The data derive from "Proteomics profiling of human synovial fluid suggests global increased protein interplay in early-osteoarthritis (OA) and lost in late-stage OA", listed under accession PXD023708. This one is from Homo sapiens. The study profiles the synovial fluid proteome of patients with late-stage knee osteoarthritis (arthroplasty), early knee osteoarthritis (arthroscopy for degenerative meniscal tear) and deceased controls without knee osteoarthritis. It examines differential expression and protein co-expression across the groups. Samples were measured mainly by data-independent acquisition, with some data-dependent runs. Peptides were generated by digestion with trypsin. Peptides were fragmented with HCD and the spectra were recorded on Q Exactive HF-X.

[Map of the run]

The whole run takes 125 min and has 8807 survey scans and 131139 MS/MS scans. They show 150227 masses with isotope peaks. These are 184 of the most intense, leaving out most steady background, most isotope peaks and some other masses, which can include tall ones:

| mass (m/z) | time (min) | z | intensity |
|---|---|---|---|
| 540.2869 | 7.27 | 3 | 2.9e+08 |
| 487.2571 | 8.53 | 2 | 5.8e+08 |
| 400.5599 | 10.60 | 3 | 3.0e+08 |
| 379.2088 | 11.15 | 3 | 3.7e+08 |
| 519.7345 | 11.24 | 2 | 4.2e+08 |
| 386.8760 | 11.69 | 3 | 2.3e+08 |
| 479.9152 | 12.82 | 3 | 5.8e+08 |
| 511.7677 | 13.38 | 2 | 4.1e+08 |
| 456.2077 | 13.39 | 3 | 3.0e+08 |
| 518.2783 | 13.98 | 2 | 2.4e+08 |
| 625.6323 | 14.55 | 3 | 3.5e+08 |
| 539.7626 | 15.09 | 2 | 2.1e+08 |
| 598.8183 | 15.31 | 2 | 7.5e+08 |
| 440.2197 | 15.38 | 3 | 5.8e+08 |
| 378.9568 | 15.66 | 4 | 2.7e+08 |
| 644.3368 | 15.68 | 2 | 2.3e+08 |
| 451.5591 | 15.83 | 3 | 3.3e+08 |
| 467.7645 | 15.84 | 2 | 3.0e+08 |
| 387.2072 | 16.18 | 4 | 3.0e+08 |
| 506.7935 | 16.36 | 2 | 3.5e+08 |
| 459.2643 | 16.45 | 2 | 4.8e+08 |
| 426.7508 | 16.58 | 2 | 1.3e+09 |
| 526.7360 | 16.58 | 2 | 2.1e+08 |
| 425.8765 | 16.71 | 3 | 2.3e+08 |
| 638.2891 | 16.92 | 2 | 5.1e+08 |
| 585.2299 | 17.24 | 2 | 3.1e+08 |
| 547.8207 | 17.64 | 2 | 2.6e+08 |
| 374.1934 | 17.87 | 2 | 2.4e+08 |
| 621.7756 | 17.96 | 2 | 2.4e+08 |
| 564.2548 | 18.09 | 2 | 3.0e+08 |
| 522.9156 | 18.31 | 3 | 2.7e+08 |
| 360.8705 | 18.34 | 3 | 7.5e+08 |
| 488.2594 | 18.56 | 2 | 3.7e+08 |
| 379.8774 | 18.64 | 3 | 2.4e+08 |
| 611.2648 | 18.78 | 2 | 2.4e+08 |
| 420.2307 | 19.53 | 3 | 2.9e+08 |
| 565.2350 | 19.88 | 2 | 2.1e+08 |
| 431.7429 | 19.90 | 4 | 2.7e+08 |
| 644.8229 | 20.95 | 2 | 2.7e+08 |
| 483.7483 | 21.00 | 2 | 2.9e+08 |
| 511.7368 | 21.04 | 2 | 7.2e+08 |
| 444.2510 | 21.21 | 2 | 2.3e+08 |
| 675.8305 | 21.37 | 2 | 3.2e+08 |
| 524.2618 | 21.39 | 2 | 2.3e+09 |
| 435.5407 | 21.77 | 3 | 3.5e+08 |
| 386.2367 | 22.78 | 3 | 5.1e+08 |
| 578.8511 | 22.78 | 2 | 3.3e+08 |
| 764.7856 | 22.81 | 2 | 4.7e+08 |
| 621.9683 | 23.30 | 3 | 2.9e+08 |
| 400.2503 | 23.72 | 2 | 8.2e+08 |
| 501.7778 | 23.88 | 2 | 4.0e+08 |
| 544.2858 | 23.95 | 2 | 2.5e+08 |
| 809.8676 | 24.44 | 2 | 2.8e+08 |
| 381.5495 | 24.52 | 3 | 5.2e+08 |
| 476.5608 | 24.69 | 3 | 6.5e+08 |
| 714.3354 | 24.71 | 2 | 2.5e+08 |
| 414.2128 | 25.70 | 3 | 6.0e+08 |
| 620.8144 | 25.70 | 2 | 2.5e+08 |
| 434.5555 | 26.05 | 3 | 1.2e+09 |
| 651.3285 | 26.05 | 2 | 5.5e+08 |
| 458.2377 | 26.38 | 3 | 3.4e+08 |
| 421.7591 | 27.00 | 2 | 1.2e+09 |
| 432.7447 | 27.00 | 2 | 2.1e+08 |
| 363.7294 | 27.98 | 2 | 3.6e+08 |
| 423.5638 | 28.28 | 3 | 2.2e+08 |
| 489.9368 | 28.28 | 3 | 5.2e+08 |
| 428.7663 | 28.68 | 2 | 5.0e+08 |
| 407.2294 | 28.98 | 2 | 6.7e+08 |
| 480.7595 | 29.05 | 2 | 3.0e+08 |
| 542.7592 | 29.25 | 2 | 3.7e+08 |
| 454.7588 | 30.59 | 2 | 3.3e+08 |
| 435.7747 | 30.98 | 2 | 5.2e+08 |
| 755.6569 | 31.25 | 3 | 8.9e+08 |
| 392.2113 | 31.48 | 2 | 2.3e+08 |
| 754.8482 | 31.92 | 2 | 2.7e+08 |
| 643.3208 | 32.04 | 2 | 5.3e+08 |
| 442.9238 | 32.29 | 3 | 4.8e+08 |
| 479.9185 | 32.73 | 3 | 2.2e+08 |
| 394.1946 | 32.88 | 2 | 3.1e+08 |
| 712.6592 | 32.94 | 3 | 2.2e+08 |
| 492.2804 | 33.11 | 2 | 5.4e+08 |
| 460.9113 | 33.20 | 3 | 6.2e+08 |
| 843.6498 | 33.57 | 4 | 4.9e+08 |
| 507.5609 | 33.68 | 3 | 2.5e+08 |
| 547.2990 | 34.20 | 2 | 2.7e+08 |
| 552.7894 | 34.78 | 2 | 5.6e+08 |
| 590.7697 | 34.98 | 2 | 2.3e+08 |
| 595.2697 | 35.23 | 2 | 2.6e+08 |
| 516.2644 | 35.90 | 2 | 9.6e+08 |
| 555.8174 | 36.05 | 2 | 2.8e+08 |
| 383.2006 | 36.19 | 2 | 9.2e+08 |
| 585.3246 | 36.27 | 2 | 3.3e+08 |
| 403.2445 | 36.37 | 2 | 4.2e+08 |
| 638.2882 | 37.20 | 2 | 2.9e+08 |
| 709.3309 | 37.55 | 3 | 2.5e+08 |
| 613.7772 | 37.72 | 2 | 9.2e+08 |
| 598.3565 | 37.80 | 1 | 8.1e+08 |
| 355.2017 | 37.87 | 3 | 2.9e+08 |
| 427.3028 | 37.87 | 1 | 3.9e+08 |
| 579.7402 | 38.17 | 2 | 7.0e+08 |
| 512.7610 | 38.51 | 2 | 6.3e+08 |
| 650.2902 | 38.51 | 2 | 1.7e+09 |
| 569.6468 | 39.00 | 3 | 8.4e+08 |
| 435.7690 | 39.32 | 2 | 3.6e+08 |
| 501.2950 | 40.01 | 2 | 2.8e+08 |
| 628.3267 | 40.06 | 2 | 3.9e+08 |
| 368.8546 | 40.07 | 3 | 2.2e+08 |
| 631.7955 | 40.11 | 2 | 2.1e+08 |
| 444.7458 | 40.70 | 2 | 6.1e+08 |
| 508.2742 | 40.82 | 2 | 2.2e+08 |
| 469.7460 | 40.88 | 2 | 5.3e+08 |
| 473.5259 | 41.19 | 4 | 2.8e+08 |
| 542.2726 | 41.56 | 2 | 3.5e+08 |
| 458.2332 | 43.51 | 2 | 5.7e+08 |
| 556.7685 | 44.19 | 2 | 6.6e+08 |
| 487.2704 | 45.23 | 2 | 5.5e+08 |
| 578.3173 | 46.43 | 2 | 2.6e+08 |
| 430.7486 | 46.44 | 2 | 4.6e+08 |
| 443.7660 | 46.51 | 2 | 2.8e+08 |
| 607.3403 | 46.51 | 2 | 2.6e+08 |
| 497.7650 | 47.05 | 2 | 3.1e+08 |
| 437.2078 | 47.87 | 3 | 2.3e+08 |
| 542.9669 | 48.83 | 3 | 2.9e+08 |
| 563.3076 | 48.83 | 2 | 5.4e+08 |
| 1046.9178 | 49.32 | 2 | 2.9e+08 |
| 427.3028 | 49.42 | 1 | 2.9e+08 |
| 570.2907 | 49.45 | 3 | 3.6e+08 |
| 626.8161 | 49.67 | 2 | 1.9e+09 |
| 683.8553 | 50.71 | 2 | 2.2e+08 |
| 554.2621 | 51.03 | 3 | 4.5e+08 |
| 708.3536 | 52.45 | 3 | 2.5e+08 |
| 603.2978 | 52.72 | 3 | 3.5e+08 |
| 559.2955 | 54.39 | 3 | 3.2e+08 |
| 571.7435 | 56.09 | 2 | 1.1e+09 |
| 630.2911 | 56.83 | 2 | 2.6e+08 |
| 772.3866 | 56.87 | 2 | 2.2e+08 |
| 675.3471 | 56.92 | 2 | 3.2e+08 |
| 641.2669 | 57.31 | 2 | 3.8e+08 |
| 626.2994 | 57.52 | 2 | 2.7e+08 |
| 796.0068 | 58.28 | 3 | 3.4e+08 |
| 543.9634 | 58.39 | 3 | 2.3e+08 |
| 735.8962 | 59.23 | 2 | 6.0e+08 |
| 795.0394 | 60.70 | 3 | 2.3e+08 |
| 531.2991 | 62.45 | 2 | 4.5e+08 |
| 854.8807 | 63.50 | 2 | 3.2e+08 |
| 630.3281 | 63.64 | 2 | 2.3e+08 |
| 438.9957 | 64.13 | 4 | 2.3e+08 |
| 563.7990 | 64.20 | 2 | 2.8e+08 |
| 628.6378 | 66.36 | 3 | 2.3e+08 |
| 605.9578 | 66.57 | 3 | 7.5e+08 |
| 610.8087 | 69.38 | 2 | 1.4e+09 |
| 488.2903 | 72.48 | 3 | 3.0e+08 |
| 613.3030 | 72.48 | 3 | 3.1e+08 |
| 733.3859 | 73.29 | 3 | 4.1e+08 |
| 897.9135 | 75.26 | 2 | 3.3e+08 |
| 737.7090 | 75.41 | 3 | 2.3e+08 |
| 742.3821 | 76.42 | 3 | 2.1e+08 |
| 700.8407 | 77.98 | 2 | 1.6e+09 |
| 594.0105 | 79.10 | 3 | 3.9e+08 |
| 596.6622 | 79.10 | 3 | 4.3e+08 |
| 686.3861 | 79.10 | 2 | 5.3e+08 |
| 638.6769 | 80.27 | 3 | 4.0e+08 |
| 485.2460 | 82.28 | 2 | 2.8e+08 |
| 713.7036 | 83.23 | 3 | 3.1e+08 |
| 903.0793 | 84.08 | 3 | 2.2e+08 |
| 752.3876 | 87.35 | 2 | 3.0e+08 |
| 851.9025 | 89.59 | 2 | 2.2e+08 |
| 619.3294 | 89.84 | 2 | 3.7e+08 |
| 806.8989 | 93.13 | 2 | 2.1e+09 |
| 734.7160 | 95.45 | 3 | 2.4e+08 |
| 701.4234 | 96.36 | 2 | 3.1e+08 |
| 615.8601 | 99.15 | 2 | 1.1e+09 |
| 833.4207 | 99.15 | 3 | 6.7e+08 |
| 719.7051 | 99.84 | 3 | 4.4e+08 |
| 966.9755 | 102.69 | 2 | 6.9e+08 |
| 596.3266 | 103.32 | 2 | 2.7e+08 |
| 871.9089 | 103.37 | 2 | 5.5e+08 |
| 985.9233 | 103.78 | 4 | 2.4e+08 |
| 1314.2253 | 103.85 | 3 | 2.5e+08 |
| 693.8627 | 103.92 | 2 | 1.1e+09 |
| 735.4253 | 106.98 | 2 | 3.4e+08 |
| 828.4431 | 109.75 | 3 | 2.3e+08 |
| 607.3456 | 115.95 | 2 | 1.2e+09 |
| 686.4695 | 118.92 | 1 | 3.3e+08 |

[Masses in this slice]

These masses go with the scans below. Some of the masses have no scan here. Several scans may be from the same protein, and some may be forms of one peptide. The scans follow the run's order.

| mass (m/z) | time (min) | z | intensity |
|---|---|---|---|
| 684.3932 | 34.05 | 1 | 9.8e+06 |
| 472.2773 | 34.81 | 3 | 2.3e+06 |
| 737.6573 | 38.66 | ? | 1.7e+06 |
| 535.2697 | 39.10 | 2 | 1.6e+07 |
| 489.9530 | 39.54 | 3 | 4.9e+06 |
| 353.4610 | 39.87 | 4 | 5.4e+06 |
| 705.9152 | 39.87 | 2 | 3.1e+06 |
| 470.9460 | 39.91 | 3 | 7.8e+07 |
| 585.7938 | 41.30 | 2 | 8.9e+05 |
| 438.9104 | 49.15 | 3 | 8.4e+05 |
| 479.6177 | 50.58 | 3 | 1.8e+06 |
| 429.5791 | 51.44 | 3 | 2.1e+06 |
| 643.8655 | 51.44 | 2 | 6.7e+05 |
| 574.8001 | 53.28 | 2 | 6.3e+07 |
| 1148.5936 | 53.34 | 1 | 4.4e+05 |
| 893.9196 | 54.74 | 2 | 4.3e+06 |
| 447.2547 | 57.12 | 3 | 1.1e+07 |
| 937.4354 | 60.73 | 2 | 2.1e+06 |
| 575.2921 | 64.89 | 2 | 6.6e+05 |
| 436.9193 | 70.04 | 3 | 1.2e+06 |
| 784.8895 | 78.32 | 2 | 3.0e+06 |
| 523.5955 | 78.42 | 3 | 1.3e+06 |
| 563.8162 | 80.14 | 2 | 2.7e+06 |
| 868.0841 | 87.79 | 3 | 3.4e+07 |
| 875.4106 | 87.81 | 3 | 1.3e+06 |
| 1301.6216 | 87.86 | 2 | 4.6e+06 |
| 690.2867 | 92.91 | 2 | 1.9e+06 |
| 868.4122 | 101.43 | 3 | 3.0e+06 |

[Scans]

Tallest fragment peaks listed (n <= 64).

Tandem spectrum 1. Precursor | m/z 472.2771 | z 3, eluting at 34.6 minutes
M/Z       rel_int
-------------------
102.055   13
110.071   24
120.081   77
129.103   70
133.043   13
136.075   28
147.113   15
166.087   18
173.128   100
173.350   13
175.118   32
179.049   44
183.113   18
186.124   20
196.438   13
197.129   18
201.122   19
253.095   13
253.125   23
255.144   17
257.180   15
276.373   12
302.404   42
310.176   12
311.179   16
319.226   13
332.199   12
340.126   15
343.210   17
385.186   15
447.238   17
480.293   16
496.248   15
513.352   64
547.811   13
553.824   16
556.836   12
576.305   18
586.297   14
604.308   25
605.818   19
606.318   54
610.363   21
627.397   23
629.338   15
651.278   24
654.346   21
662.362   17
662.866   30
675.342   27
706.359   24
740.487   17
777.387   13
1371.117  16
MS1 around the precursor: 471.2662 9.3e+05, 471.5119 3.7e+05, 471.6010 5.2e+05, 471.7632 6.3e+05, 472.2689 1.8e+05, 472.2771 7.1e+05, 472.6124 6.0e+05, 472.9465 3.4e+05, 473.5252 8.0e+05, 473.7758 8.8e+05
Top candidate: KGEW(kyn)VALNPLRK
Assignment confidence: highly likely, 85%
Runners-up: none found
Ions assigned: {"102.055": "immonium E", "129.103": "y(1)-H2O+", "147.113": "y(1)+", "186.124": "b(2)+", "253.125": "b(4)++", "257.180": "y(4)++", "513.352": "y(4)+", "547.811": "b(10)-H2O++", "586.297": "b(5)-H2O+", "604.308": "b(5)+", "610.363": "y(5)-NH3+", "627.397": "y(5)+", "675.342": "b(6)+", "740.487": "y(6)+"}

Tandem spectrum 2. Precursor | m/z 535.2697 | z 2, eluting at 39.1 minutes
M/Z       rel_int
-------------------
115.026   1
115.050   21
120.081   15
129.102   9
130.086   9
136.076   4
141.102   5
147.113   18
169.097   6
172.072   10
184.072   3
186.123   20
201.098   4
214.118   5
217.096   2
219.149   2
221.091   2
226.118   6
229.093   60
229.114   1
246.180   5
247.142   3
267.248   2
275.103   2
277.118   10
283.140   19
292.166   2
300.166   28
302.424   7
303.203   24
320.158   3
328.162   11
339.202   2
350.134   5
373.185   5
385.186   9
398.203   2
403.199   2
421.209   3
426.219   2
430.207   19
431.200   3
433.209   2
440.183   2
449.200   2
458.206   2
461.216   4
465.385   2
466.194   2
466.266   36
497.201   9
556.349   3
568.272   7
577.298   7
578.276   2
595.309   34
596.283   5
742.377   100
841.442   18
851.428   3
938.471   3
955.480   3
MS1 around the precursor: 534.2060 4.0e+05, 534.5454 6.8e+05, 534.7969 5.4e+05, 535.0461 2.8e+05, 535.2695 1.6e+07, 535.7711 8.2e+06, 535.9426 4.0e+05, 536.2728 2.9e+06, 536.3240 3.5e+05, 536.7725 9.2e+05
Top candidate: GGNVFEYGVK
Assignment confidence: almost certain, 99%
Runners-up: none found
Ions assigned: {"115.050": "b(2)+", "120.081": "immonium F", "129.102": "y(1)-H2O+", "130.086": "y(1)-NH3+", "136.076": "immonium Y", "147.113": "y(1)+", "172.072": "internal GN", "186.123": "internal NV-CO", "201.098": "a(3)+", "214.118": "internal NV", "219.149": "internal VF-CO", "221.091": "internal YG", "229.093": "b(3)+", "246.180": "y(2)+", "247.142": "internal VF", "277.118": "internal FE", "300.166": "a(4)+", "303.203": "y(3)+", "320.158": "internal YGV", "328.162": "b(4)+", "350.134": "internal EYG", "440.183": "internal FEY", "449.200": "internal EYGV", "458.206": "b(5)-NH3+", "466.266": "y(4)+", "497.201": "internal FEYG", "577.298": "y(5)-H2O+", "595.309": "y(5)+", "742.377": "y(6)+", "841.442": "y(7)+", "955.480": "y(8)+"}

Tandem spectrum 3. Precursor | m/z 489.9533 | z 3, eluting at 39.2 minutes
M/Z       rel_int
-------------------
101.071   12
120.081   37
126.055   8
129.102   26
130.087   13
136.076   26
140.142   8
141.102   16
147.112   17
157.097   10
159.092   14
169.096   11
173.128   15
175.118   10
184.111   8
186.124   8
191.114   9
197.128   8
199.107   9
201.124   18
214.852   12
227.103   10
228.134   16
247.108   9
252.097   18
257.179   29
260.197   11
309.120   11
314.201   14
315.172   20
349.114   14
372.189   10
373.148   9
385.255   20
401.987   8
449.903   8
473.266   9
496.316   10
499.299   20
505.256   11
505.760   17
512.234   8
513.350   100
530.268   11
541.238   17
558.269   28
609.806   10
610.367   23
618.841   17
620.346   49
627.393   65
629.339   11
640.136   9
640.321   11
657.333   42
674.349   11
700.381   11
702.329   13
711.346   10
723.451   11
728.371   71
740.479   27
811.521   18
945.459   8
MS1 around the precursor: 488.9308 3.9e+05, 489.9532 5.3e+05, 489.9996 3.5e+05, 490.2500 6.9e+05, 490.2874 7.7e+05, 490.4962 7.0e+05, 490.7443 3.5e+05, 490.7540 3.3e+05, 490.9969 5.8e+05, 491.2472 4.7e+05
Relative to scan 1, this peptide measures about 53.03 Da heavier. The peaks in common include scan 1's y(1)+, y(4)+, y(4)++, y(5)+ and y(6)+. Shifted by that mass: that scan's b(5)+ to 657.333, b(6)+ to 728.371.
Top candidate: K(cam)GEWVALNPLRK
Assignment confidence: about even, 60%
Runners-up: KGE(cam)WVALNPLRK - less likely, 10%
The site of the modification is ambiguous.
Ions assigned (top candidate): {"129.102": "y(1)-H2O+", "130.087": "y(1)-NH3+", "147.112": "y(1)+", "159.092": "immonium W", "228.134": "internal LN", "257.179": "y(4)++", "314.201": "y(5)++", "372.189": "b(3)+", "373.148": "internal GEW", "496.316": "y(4)-NH3+", "513.350": "y(4)+", "530.268": "a(4)+", "541.238": "b(4)-NH3+", "558.269": "b(4)+", "610.367": "y(5)-NH3+", "627.393": "y(5)+", "629.339": "a(5)+", "657.333": "b(5)+", "700.381": "a(6)+", "711.346": "b(6)-NH3+", "723.451": "y(6)-NH3+", "728.371": "b(6)+", "740.479": "y(6)+", "811.521": "y(7)+"}

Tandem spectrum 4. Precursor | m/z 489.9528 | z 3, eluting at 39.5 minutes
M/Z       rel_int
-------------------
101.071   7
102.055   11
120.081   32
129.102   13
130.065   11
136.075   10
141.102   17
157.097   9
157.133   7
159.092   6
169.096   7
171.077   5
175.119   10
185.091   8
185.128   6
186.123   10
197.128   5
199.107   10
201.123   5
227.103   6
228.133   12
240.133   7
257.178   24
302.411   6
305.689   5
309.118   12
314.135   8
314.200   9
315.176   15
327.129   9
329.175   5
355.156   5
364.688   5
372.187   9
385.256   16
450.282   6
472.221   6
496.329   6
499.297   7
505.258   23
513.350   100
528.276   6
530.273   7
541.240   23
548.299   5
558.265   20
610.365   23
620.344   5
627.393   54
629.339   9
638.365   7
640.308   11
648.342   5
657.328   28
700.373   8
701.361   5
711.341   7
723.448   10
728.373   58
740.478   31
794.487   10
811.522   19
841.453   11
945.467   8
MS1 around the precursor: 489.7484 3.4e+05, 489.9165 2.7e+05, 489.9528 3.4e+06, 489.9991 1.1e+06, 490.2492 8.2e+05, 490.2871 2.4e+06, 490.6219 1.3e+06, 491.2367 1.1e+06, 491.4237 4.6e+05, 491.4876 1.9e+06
Relative to scan 1, the neutral mass is about 53.03 Da heavier. The peaks in common include that scan's y(4)+, y(4)++, y(5)+ and y(6)+. Moved by the same mass: scan 1's b(5)+ to 657.328, b(6)+ to 728.373.
Top candidate: K(cam)GEWVALNPLRK
Assignment confidence: about even, 60%
Runners-up: KGE(cam)WVALNPLRK - less likely, 10%; (cam)-KGEWVALNPLRK - less likely, 5%
The site of the modification is ambiguous.
Ions assigned (top candidate): {"102.055": "immonium E", "129.102": "y(1)-H2O+", "157.133": "internal AL-CO", "159.092": "immonium W", "185.128": "internal AL", "228.133": "internal LN", "257.178": "y(4)++", "305.689": "y(5)-NH3++", "314.200": "y(5)++", "329.175": "b(5)++", "355.156": "b(3)-NH3+", "364.688": "b(6)++", "372.187": "b(3)+", "472.221": "internal GEWV", "496.329": "y(4)-NH3+", "513.350": "y(4)+", "530.273": "a(4)+", "541.240": "b(4)-NH3+", "558.265": "b(4)+", "610.365": "y(5)-NH3+", "627.393": "y(5)+", "629.339": "a(5)+", "640.308": "b(5)-NH3+", "657.328": "b(5)+", "700.373": "a(6)+", "711.341": "b(6)-NH3+", "723.448": "y(6)-NH3+", "728.373": "b(6)+", "740.478": "y(6)+", "794.487": "y(7)-NH3+", "811.522": "y(7)+", "841.453": "b(7)+"}

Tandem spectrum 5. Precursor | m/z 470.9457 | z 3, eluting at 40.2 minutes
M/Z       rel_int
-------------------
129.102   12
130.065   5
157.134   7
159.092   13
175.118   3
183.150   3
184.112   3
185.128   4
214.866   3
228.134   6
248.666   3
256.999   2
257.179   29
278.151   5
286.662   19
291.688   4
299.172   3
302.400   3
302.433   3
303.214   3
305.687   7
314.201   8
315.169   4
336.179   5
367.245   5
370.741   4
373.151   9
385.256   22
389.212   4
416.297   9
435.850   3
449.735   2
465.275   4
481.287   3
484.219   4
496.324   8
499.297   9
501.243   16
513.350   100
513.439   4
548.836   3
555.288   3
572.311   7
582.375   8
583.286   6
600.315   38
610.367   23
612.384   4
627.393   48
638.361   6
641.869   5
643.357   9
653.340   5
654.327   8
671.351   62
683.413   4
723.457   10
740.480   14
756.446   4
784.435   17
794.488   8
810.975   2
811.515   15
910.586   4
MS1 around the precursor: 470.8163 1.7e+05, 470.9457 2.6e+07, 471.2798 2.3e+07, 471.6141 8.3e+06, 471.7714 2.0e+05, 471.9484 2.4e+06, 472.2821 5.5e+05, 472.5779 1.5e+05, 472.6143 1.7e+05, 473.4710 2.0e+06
Against scan 1, this peptide measures about 3.99 Da lighter. The peaks in common include that scan's y(4)+, y(4)++, y(5)+ and y(6)+. Moved by the same mass: scan 1's b(5)+ to 600.315, b(6)+ to 671.351.
Top candidate: KGEWVALNPLRK
Assignment confidence: almost certain, 99%
Runners-up: none found
Ions assigned: {"129.102": "y(1)-H2O+", "157.134": "internal AL-CO", "159.092": "immonium W", "185.128": "internal AL", "228.134": "internal LN", "248.666": "y(4)-NH3++", "257.179": "y(4)++", "299.172": "internal ALN", "303.214": "y(2)+", "305.687": "y(5)-NH3++", "314.201": "y(5)++", "315.169": "b(3)+", "336.179": "b(6)++", "367.245": "internal PLR", "370.741": "y(6)++", "373.151": "internal GEW", "416.297": "y(3)+", "465.275": "precursor-NH3+++", "481.287": "internal NPLR", "484.219": "b(4)-NH3+", "496.324": "y(4)-NH3+", "501.243": "b(4)+", "513.350": "y(4)+", "548.836": "y(9)++", "583.286": "b(5)-NH3+", "600.315": "b(5)+", "610.367": "y(5)-NH3+", "627.393": "y(5)+", "641.869": "y(11)++", "643.357": "a(6)+", "653.340": "b(6)-H2O+", "654.327": "b(6)-NH3+", "671.351": "b(6)+", "723.457": "y(6)-NH3+", "740.480": "y(6)+", "756.446": "a(7)+", "784.435": "b(7)+", "794.488": "y(7)-NH3+", "811.515": "y(7)+", "910.586": "y(8)+"}

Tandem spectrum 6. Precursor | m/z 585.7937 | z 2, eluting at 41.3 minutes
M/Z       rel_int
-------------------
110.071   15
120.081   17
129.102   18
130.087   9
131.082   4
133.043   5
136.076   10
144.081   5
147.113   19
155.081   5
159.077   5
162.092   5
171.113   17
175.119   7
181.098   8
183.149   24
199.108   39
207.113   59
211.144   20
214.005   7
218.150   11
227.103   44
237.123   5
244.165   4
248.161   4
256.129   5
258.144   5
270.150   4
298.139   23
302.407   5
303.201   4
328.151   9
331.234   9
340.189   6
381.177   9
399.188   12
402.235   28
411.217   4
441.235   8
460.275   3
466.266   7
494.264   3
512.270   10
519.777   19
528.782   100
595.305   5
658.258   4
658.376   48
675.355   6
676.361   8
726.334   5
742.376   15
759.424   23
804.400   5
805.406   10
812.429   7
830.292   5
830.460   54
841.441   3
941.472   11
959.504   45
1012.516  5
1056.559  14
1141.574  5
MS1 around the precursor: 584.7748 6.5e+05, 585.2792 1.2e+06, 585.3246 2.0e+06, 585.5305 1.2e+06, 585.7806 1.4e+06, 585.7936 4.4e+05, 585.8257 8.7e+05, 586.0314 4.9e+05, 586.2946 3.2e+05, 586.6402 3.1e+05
Relative to scan 2, this peptide measures about 101.05 Da heavier. The peaks in common include that scan's y(1)+, y(3)+, y(4)+, y(5)+, y(6)+ and y(7)+.
Top candidate: TGGNVFEYGVK
Assignment confidence: highly likely, 90%
Runners-up: none found
Ions assigned: {"120.081": "immonium F", "129.102": "y(1)-H2O+", "130.087": "y(1)-NH3+", "131.082": "a(2)+", "136.076": "immonium Y", "147.113": "y(1)+", "159.077": "b(2)+", "303.201": "y(3)+", "466.266": "y(4)+", "595.305": "y(5)+", "742.376": "y(6)+", "841.441": "y(7)+", "1012.516": "y(9)+"}

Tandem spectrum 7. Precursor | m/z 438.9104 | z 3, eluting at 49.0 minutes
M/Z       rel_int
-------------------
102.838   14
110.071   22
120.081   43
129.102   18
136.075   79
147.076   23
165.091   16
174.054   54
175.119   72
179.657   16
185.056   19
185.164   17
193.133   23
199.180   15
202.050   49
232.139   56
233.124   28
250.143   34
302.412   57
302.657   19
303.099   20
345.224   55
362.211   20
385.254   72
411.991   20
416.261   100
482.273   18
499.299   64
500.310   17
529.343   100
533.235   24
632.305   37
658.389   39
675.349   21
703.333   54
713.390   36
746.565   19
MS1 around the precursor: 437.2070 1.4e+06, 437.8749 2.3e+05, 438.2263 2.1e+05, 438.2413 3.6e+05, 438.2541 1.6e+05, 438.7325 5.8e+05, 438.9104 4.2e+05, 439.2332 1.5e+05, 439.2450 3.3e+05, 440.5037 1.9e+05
Top candidate: KGEW(diox)VALNPLR
Assignment confidence: highly likely, 85%
Runners-up: none found
Ions assigned: {"175.119": "y(1)+", "193.133": "y(3)++", "385.254": "y(3)+", "482.273": "y(4)-NH3+", "499.299": "y(4)+", "533.235": "b(4)+", "632.305": "b(5)+", "675.349": "a(6)+", "703.333": "b(6)+"}

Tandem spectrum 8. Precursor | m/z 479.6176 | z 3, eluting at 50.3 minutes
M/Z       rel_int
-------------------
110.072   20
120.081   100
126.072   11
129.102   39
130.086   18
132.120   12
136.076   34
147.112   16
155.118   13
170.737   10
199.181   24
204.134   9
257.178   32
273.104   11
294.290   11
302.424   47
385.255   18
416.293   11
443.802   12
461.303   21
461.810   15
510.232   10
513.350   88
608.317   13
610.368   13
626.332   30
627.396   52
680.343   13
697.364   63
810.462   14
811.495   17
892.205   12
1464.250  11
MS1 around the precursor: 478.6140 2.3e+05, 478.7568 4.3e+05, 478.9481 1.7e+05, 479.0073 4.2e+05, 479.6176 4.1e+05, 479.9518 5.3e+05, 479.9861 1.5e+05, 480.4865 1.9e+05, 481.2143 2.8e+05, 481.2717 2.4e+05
Compared with scan 5, the neutral mass is about 26.02 Da heavier. Recurring here: that scan's y(3)+, y(4)+, y(4)++ and y(5)+. Moved by the same mass: scan 5's b(5)+ to 626.332, b(6)+ to 697.364.
Top candidate: (+26)-KGEWVALNPLRK
Assignment confidence: more likely than not, 80%
Runners-up: none found
Ions assigned: {"129.102": "y(1)-H2O+", "130.086": "y(1)-NH3+", "147.112": "y(1)+", "155.118": "b(1)+", "257.178": "y(4)++", "416.293": "y(3)+", "510.232": "b(4)-NH3+", "513.350": "y(4)+", "608.317": "b(5)-H2O+", "610.368": "y(5)-NH3+", "626.332": "b(5)+", "627.396": "y(5)+", "680.343": "b(6)-NH3+", "697.364": "b(6)+"}

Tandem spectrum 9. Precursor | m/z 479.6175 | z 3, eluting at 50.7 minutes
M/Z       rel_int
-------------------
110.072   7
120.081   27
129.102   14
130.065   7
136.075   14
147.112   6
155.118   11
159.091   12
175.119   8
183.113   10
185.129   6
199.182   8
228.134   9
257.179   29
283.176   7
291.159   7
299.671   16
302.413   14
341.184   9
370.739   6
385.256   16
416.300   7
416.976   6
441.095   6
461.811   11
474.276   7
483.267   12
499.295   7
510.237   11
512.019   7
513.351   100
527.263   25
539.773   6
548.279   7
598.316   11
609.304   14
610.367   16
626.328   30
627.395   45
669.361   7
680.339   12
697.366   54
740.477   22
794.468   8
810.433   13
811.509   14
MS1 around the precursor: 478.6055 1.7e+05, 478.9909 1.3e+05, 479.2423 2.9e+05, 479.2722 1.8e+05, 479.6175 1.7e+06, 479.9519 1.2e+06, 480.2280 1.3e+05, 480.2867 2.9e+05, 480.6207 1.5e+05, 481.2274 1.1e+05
Compared with scan 5, this peptide measures about 26.02 Da heavier. The peaks in common include scan 5's y(3)+, y(4)+, y(4)++, y(5)+, y(6)+, y(6)++ and y(7)+. Moved by the same mass: that scan's b(3)+ to 341.184, b(4)+ to 527.263, b(5)+ to 626.328, b(6)+ to 697.366.
Top candidate: (+26)-KGEWVALNPLRK
Assignment confidence: highly likely, 90%
Runners-up: none found
Ions assigned: {"129.102": "y(1)-H2O+", "147.112": "y(1)+", "155.118": "b(1)+", "159.091": "immonium W", "185.129": "internal AL", "228.134": "internal LN", "257.179": "y(4)++", "341.184": "b(3)+", "370.739": "y(6)++", "416.300": "y(3)+", "510.237": "b(4)-NH3+", "513.351": "y(4)+", "527.263": "b(4)+", "609.304": "b(5)-NH3+", "610.367": "y(5)-NH3+", "626.328": "b(5)+", "627.395": "y(5)+", "680.339": "b(6)-NH3+", "697.366": "b(6)+", "740.477": "y(6)+", "811.509": "y(7)+"}

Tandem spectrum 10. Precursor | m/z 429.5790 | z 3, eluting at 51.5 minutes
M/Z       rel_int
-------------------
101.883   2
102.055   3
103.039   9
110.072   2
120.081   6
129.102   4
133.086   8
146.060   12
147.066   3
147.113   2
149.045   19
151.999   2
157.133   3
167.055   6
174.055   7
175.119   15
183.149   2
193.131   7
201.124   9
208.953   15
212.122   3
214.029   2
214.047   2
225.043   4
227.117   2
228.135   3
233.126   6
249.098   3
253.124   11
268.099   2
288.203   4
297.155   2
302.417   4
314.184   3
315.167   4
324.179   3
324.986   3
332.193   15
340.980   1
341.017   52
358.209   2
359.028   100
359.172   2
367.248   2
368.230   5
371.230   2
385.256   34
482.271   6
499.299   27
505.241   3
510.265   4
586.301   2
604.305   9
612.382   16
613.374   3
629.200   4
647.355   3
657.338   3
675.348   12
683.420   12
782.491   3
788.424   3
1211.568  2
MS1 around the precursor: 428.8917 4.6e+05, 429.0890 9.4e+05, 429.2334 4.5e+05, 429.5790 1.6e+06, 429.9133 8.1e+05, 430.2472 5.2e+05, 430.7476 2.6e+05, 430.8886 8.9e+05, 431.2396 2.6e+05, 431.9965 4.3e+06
Relative to scan 1, this peptide measures about 128.09 Da lighter. Recurring here: that scan's b(4)++, b(5)+ and b(6)+. Shifted by that mass, divided by the ion's charge: that scan's y(4)+ to 385.256 (y(3)+ here), y(4)++ to 193.131 (y(3)++ here), y(5)+ to 499.299 (y(4)+ here), y(6)+ to 612.382 (y(5)+ here).
Top candidate: KGEW(kyn)VALNPLR
Assignment confidence: highly likely, 90%
Runners-up: none found
Ions assigned: {"102.055": "immonium E", "175.119": "y(1)+", "193.131": "y(3)++", "253.124": "b(4)++", "288.203": "y(2)+", "297.155": "b(3)-H2O+", "315.167": "b(3)+", "367.248": "y(3)-H2O+", "368.230": "y(3)-NH3+", "385.256": "y(3)+", "482.271": "y(4)-NH3+", "499.299": "y(4)+", "505.241": "b(4)+", "586.301": "b(5)-H2O+", "604.305": "b(5)+", "612.382": "y(5)+", "647.355": "a(6)+", "657.338": "b(6)-H2O+", "675.348": "b(6)+", "683.420": "y(6)+", "782.491": "y(7)+", "788.424": "b(7)+"}

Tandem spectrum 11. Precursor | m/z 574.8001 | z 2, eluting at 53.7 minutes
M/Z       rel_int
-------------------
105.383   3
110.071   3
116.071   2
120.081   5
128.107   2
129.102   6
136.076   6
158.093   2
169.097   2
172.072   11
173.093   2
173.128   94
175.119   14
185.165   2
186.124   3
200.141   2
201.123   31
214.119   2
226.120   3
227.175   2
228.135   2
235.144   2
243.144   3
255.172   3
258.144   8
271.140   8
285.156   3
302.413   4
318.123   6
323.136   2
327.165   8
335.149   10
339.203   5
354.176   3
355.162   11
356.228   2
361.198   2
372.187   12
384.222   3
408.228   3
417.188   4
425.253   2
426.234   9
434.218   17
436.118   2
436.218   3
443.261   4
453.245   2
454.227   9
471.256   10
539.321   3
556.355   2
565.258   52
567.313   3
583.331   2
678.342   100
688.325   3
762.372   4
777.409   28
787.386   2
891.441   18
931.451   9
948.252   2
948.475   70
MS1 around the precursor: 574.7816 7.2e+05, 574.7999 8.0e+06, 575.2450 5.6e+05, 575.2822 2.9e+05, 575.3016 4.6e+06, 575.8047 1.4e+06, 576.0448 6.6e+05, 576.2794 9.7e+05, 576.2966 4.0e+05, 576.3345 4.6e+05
Top candidate: SLGNVIMVC(cam)R
Assignment confidence: almost certain, 99%
Runners-up: none found
Ions assigned: {"158.093": "y(1)-NH3+", "172.072": "internal GN", "173.128": "a(2)+", "175.119": "y(1)+", "186.124": "internal NV-CO", "201.123": "b(2)+", "214.119": "internal NV", "258.144": "b(3)+", "271.140": "internal GNV", "285.156": "internal LGN", "318.123": "y(2)-NH3+", "335.149": "y(2)+", "354.176": "b(4)-H2O+", "355.162": "b(4)-NH3+", "372.187": "b(4)+", "384.222": "internal LGNV", "417.188": "y(3)-NH3+", "434.218": "y(3)+", "443.261": "a(5)+", "453.245": "b(5)-H2O+", "454.227": "b(5)-NH3+", "471.256": "b(5)+", "565.258": "y(4)+", "567.313": "b(6)-NH3+", "678.342": "y(5)+", "777.409": "y(6)+", "931.451": "y(8)-NH3+", "948.475": "y(8)+"}

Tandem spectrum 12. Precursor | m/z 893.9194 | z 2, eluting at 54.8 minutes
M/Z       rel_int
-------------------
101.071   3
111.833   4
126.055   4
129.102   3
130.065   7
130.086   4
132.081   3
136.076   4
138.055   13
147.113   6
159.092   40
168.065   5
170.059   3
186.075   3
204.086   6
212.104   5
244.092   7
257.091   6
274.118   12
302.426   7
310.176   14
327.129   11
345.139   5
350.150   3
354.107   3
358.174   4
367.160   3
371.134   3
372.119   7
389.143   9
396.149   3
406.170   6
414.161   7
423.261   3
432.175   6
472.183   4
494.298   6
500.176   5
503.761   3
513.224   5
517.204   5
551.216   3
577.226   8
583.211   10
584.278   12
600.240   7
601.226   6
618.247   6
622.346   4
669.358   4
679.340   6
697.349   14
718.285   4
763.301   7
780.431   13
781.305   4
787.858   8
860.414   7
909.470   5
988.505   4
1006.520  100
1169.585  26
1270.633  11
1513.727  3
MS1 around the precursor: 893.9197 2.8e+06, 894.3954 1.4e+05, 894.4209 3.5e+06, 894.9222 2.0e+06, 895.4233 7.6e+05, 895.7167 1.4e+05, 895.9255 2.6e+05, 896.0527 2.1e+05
Top candidate: WSDQTYPEGTQAIYK
Assignment confidence: almost certain, 99%
Runners-up: none found
Ions assigned: {"101.071": "immonium Q", "129.102": "y(1)-H2O+", "130.086": "y(1)-NH3+", "136.076": "immonium Y", "147.113": "y(1)+", "159.092": "immonium W", "244.092": "internal DQ", "274.118": "b(2)+", "310.176": "y(2)+", "327.129": "internal DQT-H2O", "345.139": "internal DQT", "358.174": "internal GTQA", "371.134": "b(3)-H2O+", "389.143": "b(3)+", "423.261": "y(3)+", "432.175": "internal SDQT", "494.298": "y(4)+", "500.176": "b(4)-NH3+", "503.761": "y(9)++", "517.204": "b(4)+", "600.240": "b(5)-H2O+", "601.226": "b(5)-NH3+", "618.247": "b(5)+", "763.301": "b(6)-H2O+", "780.431": "y(7)+", "781.305": "b(6)+", "909.470": "y(8)+", "988.505": "y(9)-H2O+", "1006.520": "y(9)+", "1169.585": "y(10)+", "1270.633": "y(11)+", "1513.727": "y(13)+"}

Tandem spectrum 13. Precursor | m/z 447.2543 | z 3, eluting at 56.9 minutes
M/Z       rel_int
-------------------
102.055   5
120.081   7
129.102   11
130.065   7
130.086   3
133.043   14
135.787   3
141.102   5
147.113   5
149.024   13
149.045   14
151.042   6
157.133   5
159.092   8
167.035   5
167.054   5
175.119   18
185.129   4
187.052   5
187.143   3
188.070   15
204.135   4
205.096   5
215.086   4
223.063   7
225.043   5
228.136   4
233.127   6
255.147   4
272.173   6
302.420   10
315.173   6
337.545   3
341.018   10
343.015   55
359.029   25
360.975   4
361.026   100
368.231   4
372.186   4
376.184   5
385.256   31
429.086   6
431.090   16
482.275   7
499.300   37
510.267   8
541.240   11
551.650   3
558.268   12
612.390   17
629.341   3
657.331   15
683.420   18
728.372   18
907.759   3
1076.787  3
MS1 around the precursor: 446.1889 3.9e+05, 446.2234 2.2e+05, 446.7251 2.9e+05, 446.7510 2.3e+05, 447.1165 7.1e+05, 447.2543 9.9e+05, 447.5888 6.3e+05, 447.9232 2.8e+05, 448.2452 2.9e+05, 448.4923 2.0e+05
Top candidate: KGE(cam)WVALNPLR
Assignment confidence: about even, 40%
Runners-up: K(cam)GEWVALNPLR - less likely, 30%
The site of the modification is ambiguous.
Ions assigned (top candidate): {"159.092": "immonium W", "175.119": "y(1)+", "368.231": "y(3)-NH3+", "372.186": "b(3)+", "385.256": "y(3)+", "482.275": "y(4)-NH3+", "499.300": "y(4)+", "541.240": "b(4)-NH3+", "558.268": "b(4)+", "629.341": "a(5)+", "657.331": "b(5)+", "683.420": "y(6)+", "728.372": "b(6)+"}

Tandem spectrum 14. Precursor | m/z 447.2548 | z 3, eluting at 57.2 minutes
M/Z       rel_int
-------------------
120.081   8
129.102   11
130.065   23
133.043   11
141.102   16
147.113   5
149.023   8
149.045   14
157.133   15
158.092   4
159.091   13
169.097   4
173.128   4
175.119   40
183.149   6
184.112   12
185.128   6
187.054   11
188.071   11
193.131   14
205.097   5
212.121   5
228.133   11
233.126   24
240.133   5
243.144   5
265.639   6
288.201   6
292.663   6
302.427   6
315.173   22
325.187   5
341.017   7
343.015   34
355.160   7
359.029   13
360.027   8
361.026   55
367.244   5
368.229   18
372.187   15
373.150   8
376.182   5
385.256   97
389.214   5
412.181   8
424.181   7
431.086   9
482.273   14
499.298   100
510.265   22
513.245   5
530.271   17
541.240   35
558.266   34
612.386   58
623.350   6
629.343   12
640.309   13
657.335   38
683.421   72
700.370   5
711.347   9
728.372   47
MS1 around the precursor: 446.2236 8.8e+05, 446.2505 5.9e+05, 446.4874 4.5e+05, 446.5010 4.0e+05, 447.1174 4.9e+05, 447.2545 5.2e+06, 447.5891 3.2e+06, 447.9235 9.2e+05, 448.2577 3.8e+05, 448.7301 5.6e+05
Top candidate: (cam)-KGEWVALNPLR
Assignment confidence: less likely, 35%
Runners-up: K(cam)GEWVALNPLR - less likely, 35%
The site of the modification is ambiguous.
Ions assigned (top candidate): {"157.133": "internal AL-CO", "158.092": "y(1)-NH3+", "159.091": "immonium W", "175.119": "y(1)+", "185.128": "internal AL", "193.131": "y(3)++", "228.133": "internal LN", "243.144": "b(2)+", "288.201": "y(2)+", "325.187": "internal LNP", "355.160": "b(3)-NH3+", "367.244": "y(3)-H2O+", "368.229": "y(3)-NH3+", "372.187": "b(3)+", "373.150": "internal GEW", "385.256": "y(3)+", "482.273": "y(4)-NH3+", "499.298": "y(4)+", "530.271": "a(4)+", "541.240": "b(4)-NH3+", "558.266": "b(4)+", "612.386": "y(5)+", "629.343": "a(5)+", "640.309": "b(5)-NH3+", "657.335": "b(5)+", "683.421": "y(6)+", "711.347": "b(6)-NH3+", "728.372": "b(6)+"}

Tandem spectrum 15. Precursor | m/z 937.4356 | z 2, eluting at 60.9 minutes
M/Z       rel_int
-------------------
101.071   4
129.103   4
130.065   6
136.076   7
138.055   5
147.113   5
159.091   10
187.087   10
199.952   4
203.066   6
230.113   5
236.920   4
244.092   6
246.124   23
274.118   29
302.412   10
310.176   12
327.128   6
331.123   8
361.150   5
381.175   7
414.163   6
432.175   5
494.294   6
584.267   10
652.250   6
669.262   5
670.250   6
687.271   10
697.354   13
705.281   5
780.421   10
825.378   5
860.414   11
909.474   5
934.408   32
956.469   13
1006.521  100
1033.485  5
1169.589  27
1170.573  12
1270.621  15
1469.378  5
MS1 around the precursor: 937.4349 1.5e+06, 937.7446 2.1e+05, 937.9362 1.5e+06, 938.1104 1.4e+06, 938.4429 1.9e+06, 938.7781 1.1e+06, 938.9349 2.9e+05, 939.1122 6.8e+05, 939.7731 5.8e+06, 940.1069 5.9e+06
Against scan 12, the neutral mass is about 87.03 Da heavier. Shared peaks include that scan's y(1)+, y(2)+, y(4)+, y(7)+, y(8)+, y(9)+, y(10)+ and y(11)+. Moved by the same mass: that scan's b(2)+ to 361.150 (b(3)+ here), b(5)+ to 705.281 (b(6)+ here).
Top candidate: SWSDQTYPEGTQAIYK
Assignment confidence: almost certain, 99%
Runners-up: none found
Ions assigned: {"101.071": "immonium Q", "129.103": "y(1)-H2O+", "136.076": "immonium Y", "147.113": "y(1)+", "159.091": "immonium W", "203.066": "internal SD", "230.113": "internal QT", "244.092": "internal DQ", "246.124": "a(2)+", "274.118": "b(2)+", "310.176": "y(2)+", "331.123": "internal SDQ", "361.150": "b(3)+", "432.175": "internal SDQT", "494.294": "y(4)+", "584.267": "internal PEGTQA", "687.271": "b(6)-H2O+", "705.281": "b(6)+", "780.421": "y(7)+", "909.474": "y(8)+", "1006.521": "y(9)+", "1169.589": "y(10)+", "1270.621": "y(11)+"}

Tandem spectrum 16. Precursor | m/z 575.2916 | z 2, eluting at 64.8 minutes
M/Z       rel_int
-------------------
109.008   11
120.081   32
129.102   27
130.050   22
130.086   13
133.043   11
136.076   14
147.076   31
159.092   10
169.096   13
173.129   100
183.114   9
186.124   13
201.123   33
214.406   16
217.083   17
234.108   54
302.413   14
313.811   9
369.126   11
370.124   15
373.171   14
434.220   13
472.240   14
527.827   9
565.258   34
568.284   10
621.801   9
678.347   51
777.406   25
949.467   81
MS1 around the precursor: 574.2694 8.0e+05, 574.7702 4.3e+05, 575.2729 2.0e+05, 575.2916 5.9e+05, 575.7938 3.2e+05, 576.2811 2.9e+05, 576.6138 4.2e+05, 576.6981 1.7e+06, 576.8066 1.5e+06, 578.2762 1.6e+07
Compared with scan 11, this peptide measures about 0.98 Da heavier. Recurring here: scan 11's b(2)+, y(3)+, y(4)+, y(5)+ and y(6)+. Moved by the same mass: scan 11's b(4)+ to 373.171, b(5)+ to 472.240, y(8)+ to 949.467.
Top candidate: SLGN(deam)VIMVC(cam)R
Assignment confidence: highly likely, 95%
Runners-up: none found
Ions assigned: {"133.043": "immonium C(cam)", "173.129": "a(2)+", "183.114": "b(2)-H2O+", "201.123": "b(2)+", "373.171": "b(4)+", "434.220": "y(3)+", "472.240": "b(5)+", "565.258": "y(4)+", "678.347": "y(5)+", "777.406": "y(6)+", "949.467": "y(8)+"}

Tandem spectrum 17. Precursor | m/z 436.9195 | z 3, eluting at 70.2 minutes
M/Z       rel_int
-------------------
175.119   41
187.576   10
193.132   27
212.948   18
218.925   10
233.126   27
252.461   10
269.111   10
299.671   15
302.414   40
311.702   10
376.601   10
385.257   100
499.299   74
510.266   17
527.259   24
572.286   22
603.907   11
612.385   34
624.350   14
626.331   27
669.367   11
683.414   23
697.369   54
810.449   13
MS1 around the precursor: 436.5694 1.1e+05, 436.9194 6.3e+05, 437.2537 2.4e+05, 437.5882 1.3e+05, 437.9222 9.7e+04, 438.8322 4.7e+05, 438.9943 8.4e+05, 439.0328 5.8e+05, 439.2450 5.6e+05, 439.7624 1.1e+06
Compared with scan 9, the neutral mass is about 128.09 Da lighter. Recurring here: scan 9's b(4)+, b(5)+ and b(6)+. Moved by the same mass, divided by the ion's charge: scan 9's y(4)+ to 385.257 (y(3)+ here), y(4)++ to 193.132 (y(3)++ here), y(5)+ to 499.299 (y(4)+ here), y(6)+ to 612.385 (y(5)+ here), y(7)+ to 683.414 (y(6)+ here).
Top candidate: (+26)-KGEWVALNPLR
Assignment confidence: more likely than not, 65%
Runners-up: none found
Ions assigned: {"175.119": "y(1)+", "193.132": "y(3)++", "385.257": "y(3)+", "499.299": "y(4)+", "527.259": "b(4)+", "612.385": "y(5)+", "626.331": "b(5)+", "683.414": "y(6)+", "697.369": "b(6)+", "810.449": "b(7)+"}

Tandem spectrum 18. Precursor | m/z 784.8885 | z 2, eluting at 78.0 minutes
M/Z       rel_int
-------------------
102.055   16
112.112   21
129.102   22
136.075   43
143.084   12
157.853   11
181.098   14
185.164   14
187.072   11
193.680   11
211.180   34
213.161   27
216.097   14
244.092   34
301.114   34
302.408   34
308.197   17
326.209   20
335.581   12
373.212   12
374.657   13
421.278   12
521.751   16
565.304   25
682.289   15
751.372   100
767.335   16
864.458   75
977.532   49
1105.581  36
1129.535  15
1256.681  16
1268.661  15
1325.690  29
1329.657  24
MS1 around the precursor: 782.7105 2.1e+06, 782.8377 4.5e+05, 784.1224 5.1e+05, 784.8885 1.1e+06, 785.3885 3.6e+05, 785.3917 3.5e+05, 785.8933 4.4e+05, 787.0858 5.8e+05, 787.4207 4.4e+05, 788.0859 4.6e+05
Top candidate: NEGYQLLGEINYR
Assignment confidence: almost certain, 99%
Runners-up: none found
Ions assigned: {"102.055": "immonium E", "136.075": "immonium Y", "187.072": "internal EG", "216.097": "a(2)+", "244.092": "b(2)+", "301.114": "b(3)+", "565.304": "y(4)+", "751.372": "y(6)+", "864.458": "y(7)+", "977.532": "y(8)+", "1105.581": "y(9)+", "1268.661": "y(10)+", "1325.690": "y(11)+"}

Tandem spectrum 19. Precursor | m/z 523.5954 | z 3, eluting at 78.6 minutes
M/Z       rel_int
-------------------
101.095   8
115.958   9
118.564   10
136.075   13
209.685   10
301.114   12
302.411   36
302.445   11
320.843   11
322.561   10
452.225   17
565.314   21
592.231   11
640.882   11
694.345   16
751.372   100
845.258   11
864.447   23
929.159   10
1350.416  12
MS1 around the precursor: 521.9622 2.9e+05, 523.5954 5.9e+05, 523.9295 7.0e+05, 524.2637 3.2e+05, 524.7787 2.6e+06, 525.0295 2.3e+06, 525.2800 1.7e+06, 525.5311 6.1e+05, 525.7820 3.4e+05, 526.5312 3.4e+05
The same neutral mass as scan 18, in a different charge state. The peaks in common include that scan's b(3)+, y(4)+, y(6)+ and y(7)+.
Top candidate: NEGYQLLGEINYR
Assignment confidence: almost certain, 99%
Runners-up: none found
Ions assigned: {"136.075": "immonium Y", "301.114": "b(3)+", "452.225": "y(3)+", "565.314": "y(4)+", "592.231": "b(5)+", "694.345": "y(5)+", "751.372": "y(6)+", "864.447": "y(7)+"}

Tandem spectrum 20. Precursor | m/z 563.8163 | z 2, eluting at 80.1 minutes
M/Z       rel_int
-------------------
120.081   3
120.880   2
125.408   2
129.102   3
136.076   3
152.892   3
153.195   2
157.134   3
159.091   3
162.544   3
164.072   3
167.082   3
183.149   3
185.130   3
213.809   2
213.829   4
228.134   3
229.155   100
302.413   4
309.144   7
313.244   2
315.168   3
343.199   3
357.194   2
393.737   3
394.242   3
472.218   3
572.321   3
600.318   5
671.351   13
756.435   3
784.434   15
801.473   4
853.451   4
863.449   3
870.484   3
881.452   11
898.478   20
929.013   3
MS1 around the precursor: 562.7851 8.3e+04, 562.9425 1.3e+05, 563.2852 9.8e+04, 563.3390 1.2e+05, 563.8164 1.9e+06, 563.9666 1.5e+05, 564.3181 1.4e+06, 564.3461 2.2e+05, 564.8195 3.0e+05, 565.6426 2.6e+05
Compared with scan 5, the neutral mass is about 284.20 Da lighter. The peaks in common include scan 5's b(3)+, b(5)+, b(6)+ and b(7)+. Shifted by that mass: that scan's y(4)+ to 229.155 (y(2)+ here), y(5)+ to 343.199 (y(3)+ here).
Top candidate: KGEWVALNPL
Assignment confidence: almost certain, 99%
Runners-up: none found
Ions assigned: {"157.134": "internal AL-CO", "159.091": "immonium W", "185.130": "internal AL", "228.134": "internal LN", "229.155": "y(2)+", "315.168": "b(3)+", "343.199": "y(3)+", "357.194": "internal WVA", "472.218": "internal GEWV", "572.321": "a(5)+", "600.318": "b(5)+", "671.351": "b(6)+", "784.434": "b(7)+", "870.484": "a(8)+", "881.452": "b(8)-NH3+", "898.478": "b(8)+"}

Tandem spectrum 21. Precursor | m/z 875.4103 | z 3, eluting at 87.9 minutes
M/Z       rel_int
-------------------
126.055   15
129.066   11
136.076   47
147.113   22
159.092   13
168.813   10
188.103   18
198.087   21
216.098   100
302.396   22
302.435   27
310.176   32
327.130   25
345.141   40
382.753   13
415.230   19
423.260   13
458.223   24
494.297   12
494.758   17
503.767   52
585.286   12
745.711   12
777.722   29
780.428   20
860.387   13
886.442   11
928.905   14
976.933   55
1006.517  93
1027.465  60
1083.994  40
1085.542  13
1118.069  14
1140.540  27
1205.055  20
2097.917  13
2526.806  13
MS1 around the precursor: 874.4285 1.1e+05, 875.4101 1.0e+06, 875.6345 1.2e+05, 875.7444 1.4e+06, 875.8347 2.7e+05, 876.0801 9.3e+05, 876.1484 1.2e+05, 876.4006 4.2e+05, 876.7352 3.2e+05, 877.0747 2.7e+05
Against scan 15, the neutral mass is about 750.35 Da heavier. The peaks in common include that scan's y(1)+, y(2)+, y(4)+, y(7)+ and y(9)+.
Top candidate: NTEILTGSWSDQTYPEGTQAIYK with a sodium ion in place of a proton (+21.982 Da); the site is not settled
Assignment confidence: highly likely, 90%
Runners-up: none found
Ions assigned: {"136.076": "immonium Y", "147.113": "y(1)+", "159.092": "immonium W", "188.103": "a(2)+", "198.087": "b(2)-H2O+", "216.098": "b(2)+", "310.176": "y(2)+", "327.130": "b(3)-H2O+", "345.141": "b(3)+", "423.260": "y(3)+", "458.223": "b(4)+", "494.297": "y(4)+", "494.758": "y(9)-H2O++", "503.767": "y(9)++", "585.286": "y(10)++", "780.428": "y(7)+", "976.933": "y(17)++", "1006.517": "y(9)+", "1027.465": "y(18)++", "1083.994": "y(19)++", "1140.540": "y(20)++", "1205.055": "y(21)++"}

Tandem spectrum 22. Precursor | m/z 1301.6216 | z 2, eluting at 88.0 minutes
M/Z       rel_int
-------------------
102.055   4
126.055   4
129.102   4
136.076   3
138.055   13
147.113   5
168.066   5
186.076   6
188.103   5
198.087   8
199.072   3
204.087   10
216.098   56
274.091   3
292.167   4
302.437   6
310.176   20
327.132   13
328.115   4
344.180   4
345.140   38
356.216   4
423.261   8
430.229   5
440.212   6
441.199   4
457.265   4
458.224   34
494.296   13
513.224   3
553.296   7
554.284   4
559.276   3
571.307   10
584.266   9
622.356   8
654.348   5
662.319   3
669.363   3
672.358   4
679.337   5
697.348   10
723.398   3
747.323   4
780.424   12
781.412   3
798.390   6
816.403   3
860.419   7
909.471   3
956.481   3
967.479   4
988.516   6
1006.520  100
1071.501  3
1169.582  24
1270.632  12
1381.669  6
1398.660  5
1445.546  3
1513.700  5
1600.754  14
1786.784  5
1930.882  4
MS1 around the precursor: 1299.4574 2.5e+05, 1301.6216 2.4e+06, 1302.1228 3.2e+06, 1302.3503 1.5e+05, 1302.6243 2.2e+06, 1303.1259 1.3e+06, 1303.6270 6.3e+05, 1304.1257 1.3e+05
Compared with scan 21, this peptide measures about 21.98 Da lighter. Shared peaks include that scan's b(3)+, b(4)+, y(1)+, y(2)+, y(3)+, y(4)+, y(7)+ and y(9)+.
Top candidate: NTEILTGSWSDQTYPEGTQAIYK
Assignment confidence: almost certain, 99%
Runners-up: none found
Ions assigned: {"102.055": "immonium E", "129.102": "y(1)-H2O+", "136.076": "immonium Y", "147.113": "y(1)+", "188.103": "a(2)+", "198.087": "b(2)-H2O+", "199.072": "b(2)-NH3+", "216.098": "b(2)+", "292.167": "y(2)-H2O+", "310.176": "y(2)+", "327.132": "b(3)-H2O+", "328.115": "b(3)-NH3+", "344.180": "internal TEI", "345.140": "b(3)+", "356.216": "internal EIL", "423.261": "y(3)+", "430.229": "a(4)+", "440.212": "b(4)-H2O+", "441.199": "b(4)-NH3+", "457.265": "internal TEIL", "458.224": "b(4)+", "494.296": "y(4)+", "553.296": "b(5)-H2O+", "554.284": "b(5)-NH3+", "571.307": "b(5)+", "584.266": "internal PEGTQA", "622.356": "y(5)+", "654.348": "b(6)-H2O+", "672.358": "b(6)+", "723.398": "y(6)+", "780.424": "y(7)+", "798.390": "b(8)-H2O+", "816.403": "b(8)+", "909.471": "y(8)+", "988.516": "y(9)-H2O+", "1006.520": "y(9)+", "1071.501": "b(10)-H2O+", "1169.582": "y(10)+", "1270.632": "y(11)+", "1381.669": "y(12)-NH3+", "1513.700": "y(13)+", "1600.754": "y(14)+", "1930.882": "y(17)+"}

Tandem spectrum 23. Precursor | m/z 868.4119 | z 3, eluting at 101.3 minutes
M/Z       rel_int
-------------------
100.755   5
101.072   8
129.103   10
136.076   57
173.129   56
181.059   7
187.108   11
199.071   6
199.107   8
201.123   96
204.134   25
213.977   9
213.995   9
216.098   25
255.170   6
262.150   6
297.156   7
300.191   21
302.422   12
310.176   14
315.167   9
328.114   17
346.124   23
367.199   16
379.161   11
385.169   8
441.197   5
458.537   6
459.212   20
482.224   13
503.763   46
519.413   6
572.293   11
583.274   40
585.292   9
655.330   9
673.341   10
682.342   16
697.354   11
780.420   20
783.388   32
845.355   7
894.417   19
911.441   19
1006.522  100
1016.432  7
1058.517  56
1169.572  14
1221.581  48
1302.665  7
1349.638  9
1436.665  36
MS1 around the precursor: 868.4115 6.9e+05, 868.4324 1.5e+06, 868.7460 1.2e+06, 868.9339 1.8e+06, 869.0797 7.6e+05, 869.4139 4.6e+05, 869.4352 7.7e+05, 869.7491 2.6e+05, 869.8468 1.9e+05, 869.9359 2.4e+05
Relative to scan 22, the neutral mass is about 0.99 Da heavier. Recurring here: scan 22's y(2)+, y(7)+, y(9)+ and y(10)+. Moved by the same mass: that scan's b(3)+ to 346.124, b(4)+ to 459.212, b(5)+ to 572.293, b(6)+ to 673.341.
Top candidate: N(deam)TEILTGSWSDQTYPEGTQAIYK
Assignment confidence: more likely than not, 80%
Runners-up: none found
Ions assigned: {"101.072": "immonium Q", "129.103": "y(1)-H2O+", "136.076": "immonium Y", "199.071": "b(2)-H2O+", "310.176": "y(2)+", "328.114": "b(3)-H2O+", "346.124": "b(3)+", "385.169": "internal PEGT", "441.197": "b(4)-H2O+", "459.212": "b(4)+", "503.763": "y(9)++", "572.293": "b(5)+", "585.292": "y(10)++", "655.330": "b(6)-H2O+", "673.341": "b(6)+", "780.420": "y(7)+", "1006.522": "y(9)+", "1169.572": "y(10)+"}

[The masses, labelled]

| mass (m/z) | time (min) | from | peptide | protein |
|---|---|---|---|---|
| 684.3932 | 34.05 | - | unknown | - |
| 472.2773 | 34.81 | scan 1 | KGEW(kyn)VALNPLRK | CFH |
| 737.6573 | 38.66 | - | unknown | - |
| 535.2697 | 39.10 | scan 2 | GGNVFEYGVK | CFH |
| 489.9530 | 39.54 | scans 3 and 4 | K(cam)GEWVALNPLRK (uncertain) | CFH, if the peptide is right |
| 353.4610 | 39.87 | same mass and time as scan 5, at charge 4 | KGEWVALNPLRK | CFH |
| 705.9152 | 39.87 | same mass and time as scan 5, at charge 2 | KGEWVALNPLRK | CFH |
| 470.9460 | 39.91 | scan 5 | KGEWVALNPLRK | CFH |
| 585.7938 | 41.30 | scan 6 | TGGNVFEYGVK | CFH |
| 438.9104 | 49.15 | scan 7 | KGEW(diox)VALNPLR | CFH |
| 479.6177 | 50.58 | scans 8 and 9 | (+26)-KGEWVALNPLRK | CFH |
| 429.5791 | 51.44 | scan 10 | KGEW(kyn)VALNPLR | CFH |
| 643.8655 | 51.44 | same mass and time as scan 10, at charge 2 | KGEW(kyn)VALNPLR | CFH |
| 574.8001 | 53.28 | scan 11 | SLGNVIMVC(cam)R | CFH |
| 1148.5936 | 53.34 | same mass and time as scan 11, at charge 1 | SLGNVIMVC(cam)R | CFH |
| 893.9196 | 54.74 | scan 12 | WSDQTYPEGTQAIYK | CFH |
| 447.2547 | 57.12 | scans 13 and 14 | KGE(cam)WVALNPLR (only a guess) | CFH, if the peptide is right |
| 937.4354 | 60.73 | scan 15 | SWSDQTYPEGTQAIYK | CFH |
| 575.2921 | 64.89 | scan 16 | SLGN(deam)VIMVC(cam)R | CFH |
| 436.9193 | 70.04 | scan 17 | (+26)-KGEWVALNPLR (uncertain) | CFH, if the peptide is right |
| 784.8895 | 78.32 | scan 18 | NEGYQLLGEINYR | CFH |
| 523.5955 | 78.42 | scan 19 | NEGYQLLGEINYR | CFH |
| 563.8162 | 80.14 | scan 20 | KGEWVALNPL | CFH |
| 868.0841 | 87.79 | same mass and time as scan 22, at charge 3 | NTEILTGSWSDQTYPEGTQAIYK | CFH |
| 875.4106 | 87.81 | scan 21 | NTEILTGSWSDQTYPEGTQAIYK with a sodium ion in place of a proton (+21.982 Da); the site is not settled | CFH |
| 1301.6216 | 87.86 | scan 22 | NTEILTGSWSDQTYPEGTQAIYK | CFH |
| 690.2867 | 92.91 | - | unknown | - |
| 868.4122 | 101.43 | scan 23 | N(deam)TEILTGSWSDQTYPEGTQAIYK (uncertain) | CFH, if the peptide is right |

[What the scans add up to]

- Scans 1, 2, 5, 6, 7, 9, 10, 11, 12, 15, 16, 18, 19, 20, 21 and 22: 10 peptides of Complement factor H (CFH, P08603). These scans cover residues 29-51, 58-79, 99-109 and 115-127 of its 1231 residues. Scans 3, 4, 8, 13, 14, 17 and 23 may belong here too.